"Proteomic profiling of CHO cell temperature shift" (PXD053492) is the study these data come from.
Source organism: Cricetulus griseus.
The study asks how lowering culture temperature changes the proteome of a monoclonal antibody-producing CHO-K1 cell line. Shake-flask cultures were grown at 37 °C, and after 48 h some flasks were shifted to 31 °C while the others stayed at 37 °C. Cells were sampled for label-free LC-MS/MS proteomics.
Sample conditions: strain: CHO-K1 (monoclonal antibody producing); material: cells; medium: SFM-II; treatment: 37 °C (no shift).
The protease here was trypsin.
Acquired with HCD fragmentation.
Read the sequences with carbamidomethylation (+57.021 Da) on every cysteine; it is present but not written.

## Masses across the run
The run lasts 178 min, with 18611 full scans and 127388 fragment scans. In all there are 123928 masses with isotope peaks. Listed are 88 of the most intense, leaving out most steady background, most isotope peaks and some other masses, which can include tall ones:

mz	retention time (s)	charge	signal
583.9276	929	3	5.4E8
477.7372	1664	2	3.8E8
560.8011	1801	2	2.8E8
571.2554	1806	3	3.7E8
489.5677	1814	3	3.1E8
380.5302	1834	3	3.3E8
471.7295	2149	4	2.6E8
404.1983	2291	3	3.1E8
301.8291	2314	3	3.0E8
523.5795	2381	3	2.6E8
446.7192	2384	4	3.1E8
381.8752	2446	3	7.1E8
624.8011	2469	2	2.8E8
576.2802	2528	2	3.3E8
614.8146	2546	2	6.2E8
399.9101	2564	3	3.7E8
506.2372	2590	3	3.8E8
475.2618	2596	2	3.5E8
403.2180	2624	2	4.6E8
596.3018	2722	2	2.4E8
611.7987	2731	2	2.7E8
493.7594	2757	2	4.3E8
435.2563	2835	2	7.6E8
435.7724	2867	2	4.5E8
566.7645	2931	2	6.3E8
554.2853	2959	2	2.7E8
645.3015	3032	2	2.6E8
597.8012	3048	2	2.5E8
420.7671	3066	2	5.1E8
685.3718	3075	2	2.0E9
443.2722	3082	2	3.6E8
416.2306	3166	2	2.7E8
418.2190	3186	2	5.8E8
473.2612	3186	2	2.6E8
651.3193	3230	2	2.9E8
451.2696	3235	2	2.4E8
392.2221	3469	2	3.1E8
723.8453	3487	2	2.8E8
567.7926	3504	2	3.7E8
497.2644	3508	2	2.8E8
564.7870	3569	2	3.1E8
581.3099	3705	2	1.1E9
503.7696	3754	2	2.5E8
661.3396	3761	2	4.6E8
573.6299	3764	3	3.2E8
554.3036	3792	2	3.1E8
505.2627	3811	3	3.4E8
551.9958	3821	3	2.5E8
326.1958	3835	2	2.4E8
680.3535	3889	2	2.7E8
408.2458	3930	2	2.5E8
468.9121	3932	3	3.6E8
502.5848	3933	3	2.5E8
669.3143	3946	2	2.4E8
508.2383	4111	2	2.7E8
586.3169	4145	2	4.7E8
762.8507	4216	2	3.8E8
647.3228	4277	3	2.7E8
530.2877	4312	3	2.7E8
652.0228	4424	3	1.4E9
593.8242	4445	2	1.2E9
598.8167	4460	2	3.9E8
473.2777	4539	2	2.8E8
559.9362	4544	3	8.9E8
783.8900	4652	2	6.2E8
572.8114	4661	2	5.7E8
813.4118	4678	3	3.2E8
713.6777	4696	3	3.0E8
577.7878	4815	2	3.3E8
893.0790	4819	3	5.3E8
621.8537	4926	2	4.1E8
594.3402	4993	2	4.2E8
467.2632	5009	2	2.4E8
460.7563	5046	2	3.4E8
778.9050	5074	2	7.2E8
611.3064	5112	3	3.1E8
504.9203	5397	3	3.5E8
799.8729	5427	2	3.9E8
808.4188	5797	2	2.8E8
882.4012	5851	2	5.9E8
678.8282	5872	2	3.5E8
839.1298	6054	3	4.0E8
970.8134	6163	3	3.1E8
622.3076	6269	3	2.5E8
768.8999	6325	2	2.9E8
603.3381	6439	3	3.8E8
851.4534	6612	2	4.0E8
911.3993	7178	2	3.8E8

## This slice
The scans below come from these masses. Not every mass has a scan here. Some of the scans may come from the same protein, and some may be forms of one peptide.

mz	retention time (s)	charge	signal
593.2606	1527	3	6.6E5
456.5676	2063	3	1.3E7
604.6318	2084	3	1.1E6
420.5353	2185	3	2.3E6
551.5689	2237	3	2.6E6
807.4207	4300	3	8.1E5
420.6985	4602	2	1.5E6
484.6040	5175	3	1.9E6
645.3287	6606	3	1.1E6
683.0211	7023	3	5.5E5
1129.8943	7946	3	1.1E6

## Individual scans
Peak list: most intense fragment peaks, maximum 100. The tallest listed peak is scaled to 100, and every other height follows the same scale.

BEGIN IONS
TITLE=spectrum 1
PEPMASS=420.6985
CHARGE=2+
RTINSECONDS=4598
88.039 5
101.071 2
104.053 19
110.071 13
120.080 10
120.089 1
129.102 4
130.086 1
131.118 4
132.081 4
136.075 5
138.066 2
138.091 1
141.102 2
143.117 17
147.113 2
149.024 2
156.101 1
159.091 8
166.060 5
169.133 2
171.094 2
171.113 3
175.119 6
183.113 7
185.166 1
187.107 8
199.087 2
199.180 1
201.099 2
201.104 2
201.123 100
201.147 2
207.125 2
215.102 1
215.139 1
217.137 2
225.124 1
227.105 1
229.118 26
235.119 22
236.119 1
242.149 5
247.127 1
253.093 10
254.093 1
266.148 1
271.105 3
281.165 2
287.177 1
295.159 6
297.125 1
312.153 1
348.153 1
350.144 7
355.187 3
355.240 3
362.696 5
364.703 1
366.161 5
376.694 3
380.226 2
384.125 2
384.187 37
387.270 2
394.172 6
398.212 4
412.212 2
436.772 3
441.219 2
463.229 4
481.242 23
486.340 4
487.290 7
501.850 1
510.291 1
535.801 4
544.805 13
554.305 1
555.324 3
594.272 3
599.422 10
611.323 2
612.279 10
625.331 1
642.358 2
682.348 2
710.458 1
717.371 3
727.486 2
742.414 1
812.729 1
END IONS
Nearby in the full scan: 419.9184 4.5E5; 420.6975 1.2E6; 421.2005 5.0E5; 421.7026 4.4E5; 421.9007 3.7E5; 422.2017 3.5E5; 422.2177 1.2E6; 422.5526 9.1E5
Suggested sequence: DLMPHDL
Confidence in the match: 80%
Also possible: nothing close
Marked peaks: 247.127 = y2 | 384.187 = y3 | 481.242 = y4 | 612.279 = y5 | 229.118 = b2 | 594.272 = b5 | 463.229 = y4-H2O | 88.039 = a1 | 201.123 = a2 | 207.125 = int(PH-CO) | 235.119 = int(PH) | 253.093 = int(HD) | 350.144 = int(PHD) | 366.161 = int(MPH) | 104.053 = imm. M | 110.071 = imm. H

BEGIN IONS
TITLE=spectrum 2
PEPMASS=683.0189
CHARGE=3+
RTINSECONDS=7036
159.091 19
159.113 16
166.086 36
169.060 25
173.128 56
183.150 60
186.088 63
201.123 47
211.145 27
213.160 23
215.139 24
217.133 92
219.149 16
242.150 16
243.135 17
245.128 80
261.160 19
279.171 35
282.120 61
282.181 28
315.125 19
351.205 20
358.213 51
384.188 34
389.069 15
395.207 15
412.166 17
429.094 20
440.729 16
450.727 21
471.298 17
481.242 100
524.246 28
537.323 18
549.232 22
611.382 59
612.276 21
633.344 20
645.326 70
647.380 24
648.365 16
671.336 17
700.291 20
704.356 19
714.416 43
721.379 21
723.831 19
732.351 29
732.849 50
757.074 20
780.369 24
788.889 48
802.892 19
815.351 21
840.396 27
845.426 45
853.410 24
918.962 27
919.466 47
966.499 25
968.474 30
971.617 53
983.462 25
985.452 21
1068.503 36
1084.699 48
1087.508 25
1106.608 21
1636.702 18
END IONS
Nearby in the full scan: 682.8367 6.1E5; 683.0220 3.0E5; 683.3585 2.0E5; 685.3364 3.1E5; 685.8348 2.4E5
Suggested sequence: IPFLLSGTSYKDLMPHDL
Confidence in the match: 99%
Also possible: nothing close
Marked peaks: 384.188 = y3 | 481.242 = y4 | 612.276 = y5 | 840.396 = y7 | 968.474 = y8 | 732.351 = y13²⁺ | 788.889 = y14²⁺ | 845.426 = y15²⁺ | 918.962 = y16²⁺ | 645.326 = y17³⁺ | 211.145 = b2 | 358.213 = b3 | 471.298 = b4 | 723.831 = y13-NH3²⁺ | 780.369 = y14-NH3²⁺ | 183.150 = a2 | 732.849 = y13²⁺ iso1 | 919.466 = y16²⁺ iso1

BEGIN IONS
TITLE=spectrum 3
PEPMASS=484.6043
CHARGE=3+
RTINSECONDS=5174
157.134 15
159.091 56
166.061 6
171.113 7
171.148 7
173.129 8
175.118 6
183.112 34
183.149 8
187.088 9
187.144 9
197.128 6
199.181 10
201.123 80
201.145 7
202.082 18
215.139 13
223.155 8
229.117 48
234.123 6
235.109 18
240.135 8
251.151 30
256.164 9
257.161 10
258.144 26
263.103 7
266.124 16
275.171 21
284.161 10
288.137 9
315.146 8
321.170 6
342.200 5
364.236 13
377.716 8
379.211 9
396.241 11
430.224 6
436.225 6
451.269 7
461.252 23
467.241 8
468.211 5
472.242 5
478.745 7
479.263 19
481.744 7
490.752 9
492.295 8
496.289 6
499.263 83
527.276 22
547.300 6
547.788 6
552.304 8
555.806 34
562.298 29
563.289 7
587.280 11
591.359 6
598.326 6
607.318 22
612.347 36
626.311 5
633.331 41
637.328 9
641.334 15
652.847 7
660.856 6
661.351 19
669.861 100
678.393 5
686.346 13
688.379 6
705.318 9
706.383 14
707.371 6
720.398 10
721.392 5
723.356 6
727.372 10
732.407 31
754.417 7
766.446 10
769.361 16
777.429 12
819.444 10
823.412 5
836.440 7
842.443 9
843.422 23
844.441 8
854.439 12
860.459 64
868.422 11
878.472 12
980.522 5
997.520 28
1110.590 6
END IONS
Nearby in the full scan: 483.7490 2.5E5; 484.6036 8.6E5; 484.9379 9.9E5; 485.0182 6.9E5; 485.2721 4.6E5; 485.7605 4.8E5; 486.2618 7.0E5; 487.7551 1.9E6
Suggested sequence: LDILHQVATWQK
Confidence in the match: 99%
Also possible: nothing close
Marked peaks: 275.171 = y2 | 461.252 = y3 | 562.298 = y4 | 633.331 = y5 | 732.407 = y6 | 860.459 = y7 | 997.520 = y8 | 499.263 = y8²⁺ | 1110.590 = y9 | 555.806 = y9²⁺ | 612.347 = y10²⁺ | 669.861 = y11²⁺ | 229.117 = b2 | 342.200 = b3 | 720.398 = b6 | 257.161 = y2-H2O | 258.144 = y2-NH3 | 842.443 = y7-H2O | 490.752 = y8-NH3²⁺ | 660.856 = y11-H2O²⁺ | 661.351 = y11-NH3²⁺ | 201.123 = a2 | 171.113 = int(VA) | 223.155 = int(LH-CO) | 251.151 = int(LH) | 266.124 = int(HQ) | 315.146 = int(WQ) | 364.236 = int(ILH) | 379.211 = int(LHQ) | 479.263 = int(DILH) | 492.295 = int(ILHQ) | 159.091 = imm. W

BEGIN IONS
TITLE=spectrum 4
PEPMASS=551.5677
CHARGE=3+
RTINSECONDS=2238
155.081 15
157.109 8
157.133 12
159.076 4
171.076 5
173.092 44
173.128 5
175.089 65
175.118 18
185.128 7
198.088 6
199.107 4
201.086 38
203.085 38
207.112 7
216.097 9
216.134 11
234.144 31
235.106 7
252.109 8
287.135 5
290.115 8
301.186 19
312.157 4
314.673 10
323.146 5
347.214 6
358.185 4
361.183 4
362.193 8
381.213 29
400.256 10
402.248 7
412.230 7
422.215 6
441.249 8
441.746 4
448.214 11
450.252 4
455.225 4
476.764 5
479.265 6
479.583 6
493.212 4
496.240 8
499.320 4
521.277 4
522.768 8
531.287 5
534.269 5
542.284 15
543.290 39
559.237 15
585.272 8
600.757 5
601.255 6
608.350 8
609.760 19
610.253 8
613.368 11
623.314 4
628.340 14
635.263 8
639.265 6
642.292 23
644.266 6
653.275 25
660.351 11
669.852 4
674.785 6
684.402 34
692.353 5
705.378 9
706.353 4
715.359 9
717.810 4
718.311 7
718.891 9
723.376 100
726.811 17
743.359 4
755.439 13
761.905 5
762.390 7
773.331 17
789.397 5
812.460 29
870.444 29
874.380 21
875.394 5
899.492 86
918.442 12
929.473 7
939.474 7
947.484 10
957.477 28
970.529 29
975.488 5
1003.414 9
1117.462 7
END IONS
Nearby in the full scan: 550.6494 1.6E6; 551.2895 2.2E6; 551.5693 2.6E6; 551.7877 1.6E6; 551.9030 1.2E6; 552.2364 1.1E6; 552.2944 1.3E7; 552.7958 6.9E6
Suggested sequence: AEFSTNETMGHSADR
Confidence in the match: 99%
Also possible: nothing close
Marked peaks: 175.118 = y1 | 361.183 = y3 | 448.214 = y4 | 585.272 = y5 | 642.292 = y6 | 773.331 = y7 | 874.380 = y8 | 1003.414 = y9 | 1117.462 = y10 | 559.237 = y10²⁺ | 609.760 = y11²⁺ | 653.275 = y12²⁺ | 726.811 = y13²⁺ | 201.086 = b2 | 157.109 = y1-H2O | 216.097 = y4-NH3²⁺ | 493.212 = y9-H2O²⁺ | 600.757 = y11-H2O²⁺ | 644.266 = y12-H2O²⁺ | 717.810 = y13-H2O²⁺ | 173.092 = a2 | 290.115 = int(TMG) | 601.255 = y11-H2O²⁺ iso1

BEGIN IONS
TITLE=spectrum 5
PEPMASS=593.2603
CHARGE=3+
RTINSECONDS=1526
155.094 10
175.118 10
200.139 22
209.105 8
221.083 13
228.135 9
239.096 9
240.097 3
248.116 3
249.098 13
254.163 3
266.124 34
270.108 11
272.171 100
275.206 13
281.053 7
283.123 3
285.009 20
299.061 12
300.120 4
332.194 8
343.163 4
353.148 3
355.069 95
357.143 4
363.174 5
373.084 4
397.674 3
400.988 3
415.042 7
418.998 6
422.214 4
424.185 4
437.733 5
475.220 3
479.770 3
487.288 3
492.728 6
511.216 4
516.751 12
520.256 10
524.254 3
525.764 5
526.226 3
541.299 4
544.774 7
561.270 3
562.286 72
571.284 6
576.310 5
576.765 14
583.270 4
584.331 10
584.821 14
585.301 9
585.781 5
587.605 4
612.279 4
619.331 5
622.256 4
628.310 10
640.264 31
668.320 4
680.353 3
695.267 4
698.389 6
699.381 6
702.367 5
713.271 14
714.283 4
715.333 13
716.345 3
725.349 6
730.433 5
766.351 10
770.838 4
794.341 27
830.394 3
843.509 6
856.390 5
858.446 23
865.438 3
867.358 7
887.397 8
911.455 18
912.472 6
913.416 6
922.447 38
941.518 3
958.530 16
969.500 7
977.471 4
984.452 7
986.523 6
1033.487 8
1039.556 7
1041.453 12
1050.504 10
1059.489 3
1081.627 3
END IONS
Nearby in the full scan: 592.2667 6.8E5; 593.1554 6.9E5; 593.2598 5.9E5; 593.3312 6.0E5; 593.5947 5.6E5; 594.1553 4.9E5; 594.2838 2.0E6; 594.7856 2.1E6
Suggested sequence: HAETSGGPGPGDSGPSDPR
Confidence in the match: 99%
Also possible: nothing close
Marked peaks: 175.118 = y1 | 272.171 = y2 | 571.284 = y5 | 628.310 = y6 | 715.333 = y7 | 887.397 = y9 | 984.452 = y10 | 492.728 = y10²⁺ | 1041.453 = y11 | 209.105 = b2 | 526.226 = b5 | 640.264 = b7 | 794.341 = b9 | 397.674 = b9²⁺ | 254.163 = y2-H2O | 283.123 = b6-H2O²⁺ | 622.256 = b7-H2O | 766.351 = a9 | 270.108 = int(PGD) | 300.120 = int(PSD) | 357.143 = int(PGDS) | 424.185 = int(PGPGD) | 511.216 = int(PGPGDS)
Another precursor seems to contribute: NLDISRPDKK (2+, m/z 593.33): 228.135 = b2 | 275.206 = y2 | 343.163 = b3 | 487.288 = y4 | 699.381 = b6 | 843.509 = y7 | 911.455 = b8 | 958.530 = y8 | 1039.556 = b9

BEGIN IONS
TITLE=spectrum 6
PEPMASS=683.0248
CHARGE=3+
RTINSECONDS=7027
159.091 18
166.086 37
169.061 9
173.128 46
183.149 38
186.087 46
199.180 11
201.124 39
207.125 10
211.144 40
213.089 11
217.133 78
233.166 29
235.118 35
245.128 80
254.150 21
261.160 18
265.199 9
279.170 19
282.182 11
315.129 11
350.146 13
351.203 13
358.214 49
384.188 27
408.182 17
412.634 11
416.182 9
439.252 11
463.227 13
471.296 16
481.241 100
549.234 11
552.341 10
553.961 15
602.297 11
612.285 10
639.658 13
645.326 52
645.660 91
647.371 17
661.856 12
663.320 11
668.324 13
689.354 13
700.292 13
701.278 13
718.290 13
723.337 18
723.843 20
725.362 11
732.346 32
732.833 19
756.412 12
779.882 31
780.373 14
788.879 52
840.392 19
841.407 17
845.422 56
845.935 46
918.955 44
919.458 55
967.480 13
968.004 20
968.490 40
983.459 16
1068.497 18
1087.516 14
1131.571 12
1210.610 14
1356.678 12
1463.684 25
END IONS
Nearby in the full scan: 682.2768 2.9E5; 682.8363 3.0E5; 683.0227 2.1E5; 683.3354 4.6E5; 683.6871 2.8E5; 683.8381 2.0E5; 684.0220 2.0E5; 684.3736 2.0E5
Same precursor as scan 2 and at about the same time. Shared peaks include scan 2's y5, y7, y8, y13²⁺, y14²⁺, y15²⁺, y16²⁺ and y17³⁺.
Suggested sequence: IPFLLSGTSYKDLMPHDL
Confidence in the match: 99%
Also possible: nothing close
Marked peaks: 384.188 = y3 | 481.241 = y4 | 612.285 = y5 | 725.362 = y6 | 840.392 = y7 | 968.490 = y8 | 1131.571 = y9 | 1463.684 = y13 | 732.346 = y13²⁺ | 788.879 = y14²⁺ | 845.422 = y15²⁺ | 918.955 = y16²⁺ | 967.480 = y17²⁺ | 645.326 = y17³⁺ | 211.144 = b2 | 358.214 = b3 | 471.296 = b4 | 661.856 = b12²⁺ | 463.227 = y4-H2O | 723.337 = y13-H2O²⁺ | 723.843 = y13-NH3²⁺ | 779.882 = y14-H2O²⁺ | 780.373 = y14-NH3²⁺ | 183.149 = a2 | 350.146 = int(PHD) | 645.660 = y17³⁺ iso1 | 919.458 = y16²⁺ iso1

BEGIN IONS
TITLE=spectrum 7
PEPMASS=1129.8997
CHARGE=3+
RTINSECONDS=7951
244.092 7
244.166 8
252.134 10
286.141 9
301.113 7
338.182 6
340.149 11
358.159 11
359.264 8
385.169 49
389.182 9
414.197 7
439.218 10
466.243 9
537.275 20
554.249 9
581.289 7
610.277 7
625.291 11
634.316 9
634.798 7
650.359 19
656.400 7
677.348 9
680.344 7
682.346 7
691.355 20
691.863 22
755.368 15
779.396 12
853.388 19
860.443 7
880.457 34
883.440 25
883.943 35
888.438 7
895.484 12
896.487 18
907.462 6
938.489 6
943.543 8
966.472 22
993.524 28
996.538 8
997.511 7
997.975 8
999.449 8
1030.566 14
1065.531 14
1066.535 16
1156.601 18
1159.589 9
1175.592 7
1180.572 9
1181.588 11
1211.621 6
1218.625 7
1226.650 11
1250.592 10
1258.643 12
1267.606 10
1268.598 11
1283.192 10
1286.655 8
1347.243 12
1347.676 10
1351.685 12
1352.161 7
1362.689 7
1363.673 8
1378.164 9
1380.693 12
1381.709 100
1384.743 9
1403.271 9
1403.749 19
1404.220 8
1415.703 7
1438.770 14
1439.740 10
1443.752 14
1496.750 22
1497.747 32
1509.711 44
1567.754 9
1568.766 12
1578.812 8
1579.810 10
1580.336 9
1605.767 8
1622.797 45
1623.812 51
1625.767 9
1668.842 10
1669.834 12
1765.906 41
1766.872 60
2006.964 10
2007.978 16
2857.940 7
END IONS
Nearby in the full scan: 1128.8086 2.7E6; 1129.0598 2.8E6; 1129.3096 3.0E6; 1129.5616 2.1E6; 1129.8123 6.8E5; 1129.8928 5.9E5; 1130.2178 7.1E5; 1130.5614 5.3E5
Suggested sequence: LMQDDLHIVDSLELPTADPQYLTELAQYR
Confidence in the match: 99%
Also possible: nothing close
Marked peaks: 338.182 = y2 | 466.243 = y3 | 537.275 = y4 | 650.359 = y5 | 779.396 = y6 | 880.457 = y7 | 993.524 = y8 | 1156.601 = y9 | 1381.709 = y11 | 691.355 = y11²⁺ | 1496.750 = y12 | 1567.754 = y13 | 1668.842 = y14 | 1765.906 = y15 | 883.440 = y15²⁺ | 2007.978 = y17 | 1211.621 = y21²⁺ | 853.388 = b7 | 966.472 = b8 | 1065.531 = b9 | 1180.572 = b10 | 1267.606 = b11 | 1380.693 = b12 | 1509.711 = b13 | 755.368 = b13²⁺ | 1622.797 = b14 | 860.443 = b15²⁺ | 2006.964 = b18 | 634.316 = y10-NH3²⁺ | 682.346 = y11-H2O²⁺ | 1250.592 = b11-NH3 | 625.291 = b11-H2O²⁺ | 1362.689 = b12-H2O | 1363.673 = b12-NH3 | 1605.767 = b14-NH3 | 244.092 = int(QD) | 385.169 = int(PTAD) | 389.182 = int(PQY) | 691.863 = y11²⁺ iso1 | 883.943 = y15²⁺ iso1 | 1066.535 = b9 iso1 | 1268.598 = b11 iso1 | 1497.747 = y12 iso1 | 1568.766 = y13 iso1 | 1623.812 = b14 iso1 | 1669.834 = y14 iso1

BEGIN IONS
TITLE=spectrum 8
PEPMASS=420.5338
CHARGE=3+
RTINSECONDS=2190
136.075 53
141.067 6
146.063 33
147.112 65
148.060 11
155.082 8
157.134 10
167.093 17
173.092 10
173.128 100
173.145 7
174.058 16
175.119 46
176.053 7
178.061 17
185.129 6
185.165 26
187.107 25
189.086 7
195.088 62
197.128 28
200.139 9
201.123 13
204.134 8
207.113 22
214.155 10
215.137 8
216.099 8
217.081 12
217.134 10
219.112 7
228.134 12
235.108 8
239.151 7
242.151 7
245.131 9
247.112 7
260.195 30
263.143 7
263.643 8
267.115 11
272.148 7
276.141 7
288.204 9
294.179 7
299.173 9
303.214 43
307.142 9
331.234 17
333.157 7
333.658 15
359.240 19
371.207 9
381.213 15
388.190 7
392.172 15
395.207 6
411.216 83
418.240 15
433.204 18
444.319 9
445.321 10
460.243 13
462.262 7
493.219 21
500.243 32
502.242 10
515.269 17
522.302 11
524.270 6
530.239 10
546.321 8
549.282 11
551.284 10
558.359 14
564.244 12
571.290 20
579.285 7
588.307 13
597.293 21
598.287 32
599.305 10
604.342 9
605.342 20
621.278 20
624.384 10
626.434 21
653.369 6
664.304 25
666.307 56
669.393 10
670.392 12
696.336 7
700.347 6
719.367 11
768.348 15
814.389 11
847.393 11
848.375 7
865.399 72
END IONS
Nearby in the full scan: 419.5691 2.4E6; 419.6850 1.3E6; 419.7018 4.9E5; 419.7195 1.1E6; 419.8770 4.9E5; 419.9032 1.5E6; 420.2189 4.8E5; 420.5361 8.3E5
Suggested sequence: SLGHPFGATGCR
Confidence in the match: 99%
Also possible: nothing close
Marked peaks: 175.119 = y1 | 392.172 = y3 | 493.219 = y4 | 247.112 = y4²⁺ | 621.278 = y6 | 768.348 = y7 | 865.399 = y8 | 433.204 = y8²⁺ | 530.239 = y10²⁺ | 201.123 = b2 | 395.207 = b4 | 696.336 = b7 | 847.393 = y8-H2O | 848.375 = y8-NH3 | 173.128 = a2

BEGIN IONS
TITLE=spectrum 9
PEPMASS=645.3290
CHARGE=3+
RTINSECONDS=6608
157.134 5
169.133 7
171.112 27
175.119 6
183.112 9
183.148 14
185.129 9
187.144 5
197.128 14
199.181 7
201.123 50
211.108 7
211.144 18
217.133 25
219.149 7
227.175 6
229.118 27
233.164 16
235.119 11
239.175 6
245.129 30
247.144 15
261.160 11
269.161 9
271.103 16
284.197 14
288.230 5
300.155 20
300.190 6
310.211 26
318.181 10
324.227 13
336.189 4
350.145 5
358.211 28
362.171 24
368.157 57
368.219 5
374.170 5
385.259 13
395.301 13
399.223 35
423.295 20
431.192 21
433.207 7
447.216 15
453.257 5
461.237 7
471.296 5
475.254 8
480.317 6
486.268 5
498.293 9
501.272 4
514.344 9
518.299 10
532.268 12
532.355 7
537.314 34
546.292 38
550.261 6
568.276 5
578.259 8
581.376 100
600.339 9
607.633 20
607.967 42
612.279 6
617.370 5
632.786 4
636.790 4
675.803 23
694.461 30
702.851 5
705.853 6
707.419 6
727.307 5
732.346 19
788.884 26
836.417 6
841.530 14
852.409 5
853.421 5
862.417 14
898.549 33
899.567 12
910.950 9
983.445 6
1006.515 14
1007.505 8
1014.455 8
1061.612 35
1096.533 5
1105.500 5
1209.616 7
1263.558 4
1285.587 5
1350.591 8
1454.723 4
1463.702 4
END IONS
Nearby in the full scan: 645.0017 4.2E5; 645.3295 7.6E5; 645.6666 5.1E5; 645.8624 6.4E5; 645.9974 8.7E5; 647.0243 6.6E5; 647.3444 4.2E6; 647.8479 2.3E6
Relative to scan 2, the neutral mass is about 113.07 Da lighter. Recurring here: scan 2's b2, b3 and b4. Moved by the same mass, divided by the ion's charge: scan 2's y13²⁺ to 675.803 (y12²⁺ here), y14²⁺ to 732.346 (y13²⁺ here), y15²⁺ to 788.884 (y14²⁺ here), y16²⁺ to 862.417 (y15²⁺ here), y17³⁺ to 607.633 (y16³⁺ here).
Suggested sequence: IPFLLSGTSYKDLMPHD
Confidence in the match: 99%
Also possible: nothing close
Marked peaks: 271.103 = y2 | 368.157 = y3 | 612.279 = y5 | 727.307 = y6 | 1105.500 = y9 | 1263.558 = y11 | 1350.591 = y12 | 675.803 = y12²⁺ | 1463.702 = y13 | 732.346 = y13²⁺ | 788.884 = y14²⁺ | 862.417 = y15²⁺ | 910.950 = y16²⁺ | 607.633 = y16³⁺ | 211.144 = b2 | 358.211 = b3 | 471.296 = b4 | 350.145 = y3-H2O | 853.421 = y15-H2O²⁺ | 183.148 = a2 | 607.967 = y16³⁺ iso1

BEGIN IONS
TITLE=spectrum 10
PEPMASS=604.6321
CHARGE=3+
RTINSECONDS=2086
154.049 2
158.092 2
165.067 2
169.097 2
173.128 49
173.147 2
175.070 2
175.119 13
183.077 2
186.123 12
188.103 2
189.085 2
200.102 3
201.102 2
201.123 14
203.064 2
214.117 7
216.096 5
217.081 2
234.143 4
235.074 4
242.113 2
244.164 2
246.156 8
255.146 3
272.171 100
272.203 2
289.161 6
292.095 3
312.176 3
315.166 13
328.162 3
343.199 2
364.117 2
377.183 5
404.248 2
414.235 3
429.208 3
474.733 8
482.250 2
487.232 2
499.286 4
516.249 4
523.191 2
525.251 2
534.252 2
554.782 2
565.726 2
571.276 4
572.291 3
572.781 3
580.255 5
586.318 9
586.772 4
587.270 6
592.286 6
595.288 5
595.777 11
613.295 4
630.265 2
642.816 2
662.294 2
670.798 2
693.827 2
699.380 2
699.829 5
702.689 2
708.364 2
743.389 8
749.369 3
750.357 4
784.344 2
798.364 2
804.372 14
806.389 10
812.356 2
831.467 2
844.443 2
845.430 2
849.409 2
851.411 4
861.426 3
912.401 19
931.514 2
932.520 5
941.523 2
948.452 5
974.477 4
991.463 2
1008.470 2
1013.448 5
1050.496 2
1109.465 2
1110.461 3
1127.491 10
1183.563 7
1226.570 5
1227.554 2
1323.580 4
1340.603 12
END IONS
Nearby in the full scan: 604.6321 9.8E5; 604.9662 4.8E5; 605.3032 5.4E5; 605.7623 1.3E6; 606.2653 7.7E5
Suggested sequence: TVNVNTPGQSDKPSDPR
Confidence in the match: 99%
Also possible: nothing close
Marked peaks: 175.119 = y1 | 272.171 = y2 | 571.276 = y5 | 699.380 = y6 | 1183.563 = y11 | 592.286 = y11²⁺ | 642.816 = y12²⁺ | 699.829 = y13²⁺ | 749.369 = y14²⁺ | 806.389 = y15²⁺ | 201.123 = b2 | 315.166 = b3 | 414.235 = b4 | 158.092 = y1-NH3 | 255.146 = y2-NH3 | 708.364 = b7-H2O | 173.128 = a2 | 175.070 = int(SD-CO) | 186.123 = int(VN-CO) | 188.103 = int(NT-CO) | 203.064 = int(SD) | 214.117 = int(VN) | 216.096 = int(NT) | 328.162 = int(NVN) | 429.208 = int(NVNT) | 613.295 = int(PGQSDK)

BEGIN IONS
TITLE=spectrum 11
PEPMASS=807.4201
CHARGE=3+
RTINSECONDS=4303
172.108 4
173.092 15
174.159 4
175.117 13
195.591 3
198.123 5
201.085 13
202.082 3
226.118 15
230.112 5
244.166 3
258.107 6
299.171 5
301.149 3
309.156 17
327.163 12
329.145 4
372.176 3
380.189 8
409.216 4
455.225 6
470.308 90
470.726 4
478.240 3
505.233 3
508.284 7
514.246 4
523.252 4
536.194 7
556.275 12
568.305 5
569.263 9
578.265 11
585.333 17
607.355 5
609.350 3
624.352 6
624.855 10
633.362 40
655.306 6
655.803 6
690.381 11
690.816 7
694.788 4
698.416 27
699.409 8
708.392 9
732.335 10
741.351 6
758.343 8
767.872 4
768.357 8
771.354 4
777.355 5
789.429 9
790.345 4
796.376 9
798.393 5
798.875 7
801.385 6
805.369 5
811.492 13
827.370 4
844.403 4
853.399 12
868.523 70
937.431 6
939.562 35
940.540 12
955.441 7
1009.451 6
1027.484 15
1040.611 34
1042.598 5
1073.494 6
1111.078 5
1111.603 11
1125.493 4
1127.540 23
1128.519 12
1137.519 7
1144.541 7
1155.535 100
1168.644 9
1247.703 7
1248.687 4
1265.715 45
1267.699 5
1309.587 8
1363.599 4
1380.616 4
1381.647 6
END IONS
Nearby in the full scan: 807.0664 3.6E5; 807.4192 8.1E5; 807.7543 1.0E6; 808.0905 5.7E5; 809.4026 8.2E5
Suggested sequence: AEGAARPAESSQPGATAGLLDPVVR
Confidence in the match: 99%
Also possible: nothing close
Marked peaks: 175.117 = y1 | 470.308 = y4 | 585.333 = y5 | 698.416 = y6 | 811.492 = y7 | 868.523 = y8 | 939.562 = y9 | 1040.611 = y10 | 1265.715 = y13 | 633.362 = y13²⁺ | 201.085 = b2 | 258.107 = b3 | 329.145 = b4 | 556.275 = b6 | 470.726 = b10²⁺ | 1027.484 = b11 | 514.246 = b11²⁺ | 1155.535 = b12 | 578.265 = b12²⁺ | 655.306 = b14²⁺ | 690.816 = b15²⁺ | 741.351 = b16²⁺ | 805.369 = b18²⁺ | 568.305 = y5-NH3 | 1247.703 = y13-H2O | 1248.687 = y13-NH3 | 624.352 = y13-H2O²⁺ | 624.855 = y13-NH3²⁺ | 1009.451 = b11-H2O | 505.233 = b11-H2O²⁺ | 1137.519 = b12-H2O | 569.263 = b12-H2O²⁺ | 1363.599 = b15-NH3 | 732.335 = b16-H2O²⁺ | 767.872 = b17-H2O²⁺ | 768.357 = b17-NH3²⁺ | 796.376 = b18-H2O²⁺ | 853.399 = b19-NH3²⁺ | 173.092 = a2 | 230.112 = a3 | 301.149 = a4 | 1127.540 = a12 | 198.123 = int(QP-CO) | 226.118 = int(QP) | 327.163 = int(PGAT) | 455.225 = int(PGATAG) | 655.803 = b14²⁺ iso1

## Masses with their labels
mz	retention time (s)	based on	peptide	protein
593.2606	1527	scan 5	HAETSGGPGPGDSGPSDPR	Zc3h4
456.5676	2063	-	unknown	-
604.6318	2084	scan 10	TVNVNTPGQSDKPSDPR	Zc3h4
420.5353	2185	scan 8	SLGHPFGATGCR	Hadhb
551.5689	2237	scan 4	AEFSTNETMGHSADR	Hadhb
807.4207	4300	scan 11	AEGAARPAESSQPGATAGLLDPVVR	Mrpl4
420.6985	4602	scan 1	DLMPHDL (uncertain)	Hadhb, if the peptide is right
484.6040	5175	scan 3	LDILHQVATWQK	Mrpl4
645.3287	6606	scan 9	IPFLLSGTSYKDLMPHD	Hadhb
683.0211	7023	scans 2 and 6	IPFLLSGTSYKDLMPHDL	Hadhb
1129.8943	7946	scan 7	LMQDDLHIVDSLELPTADPQYLTELAQYR	Mrpl4

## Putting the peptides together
- Scans 2, 4, 6, 8 and 9: 4 peptides of Trifunctional enzyme subunit beta, mitochondrial (Hadhb, A0A8C2MCX5). These scans cover residues 63-80, 216-230 and 426-437 of its 475 residues. Scan 1 may belong here too.
- Scans 3, 7 and 11: 3 peptides of Large ribosomal subunit protein uL4m (Mrpl4, G3H6D5). These scans cover residues 25-49, 93-104 and 182-210 of its 294 residues.
- Scans 5 and 10: 2 peptides of Zinc finger CCCH domain-containing protein 4 (Zc3h4, A0A9J7K1P5). These scans cover residues 898-916 and 1073-1089 of its 1321 residues.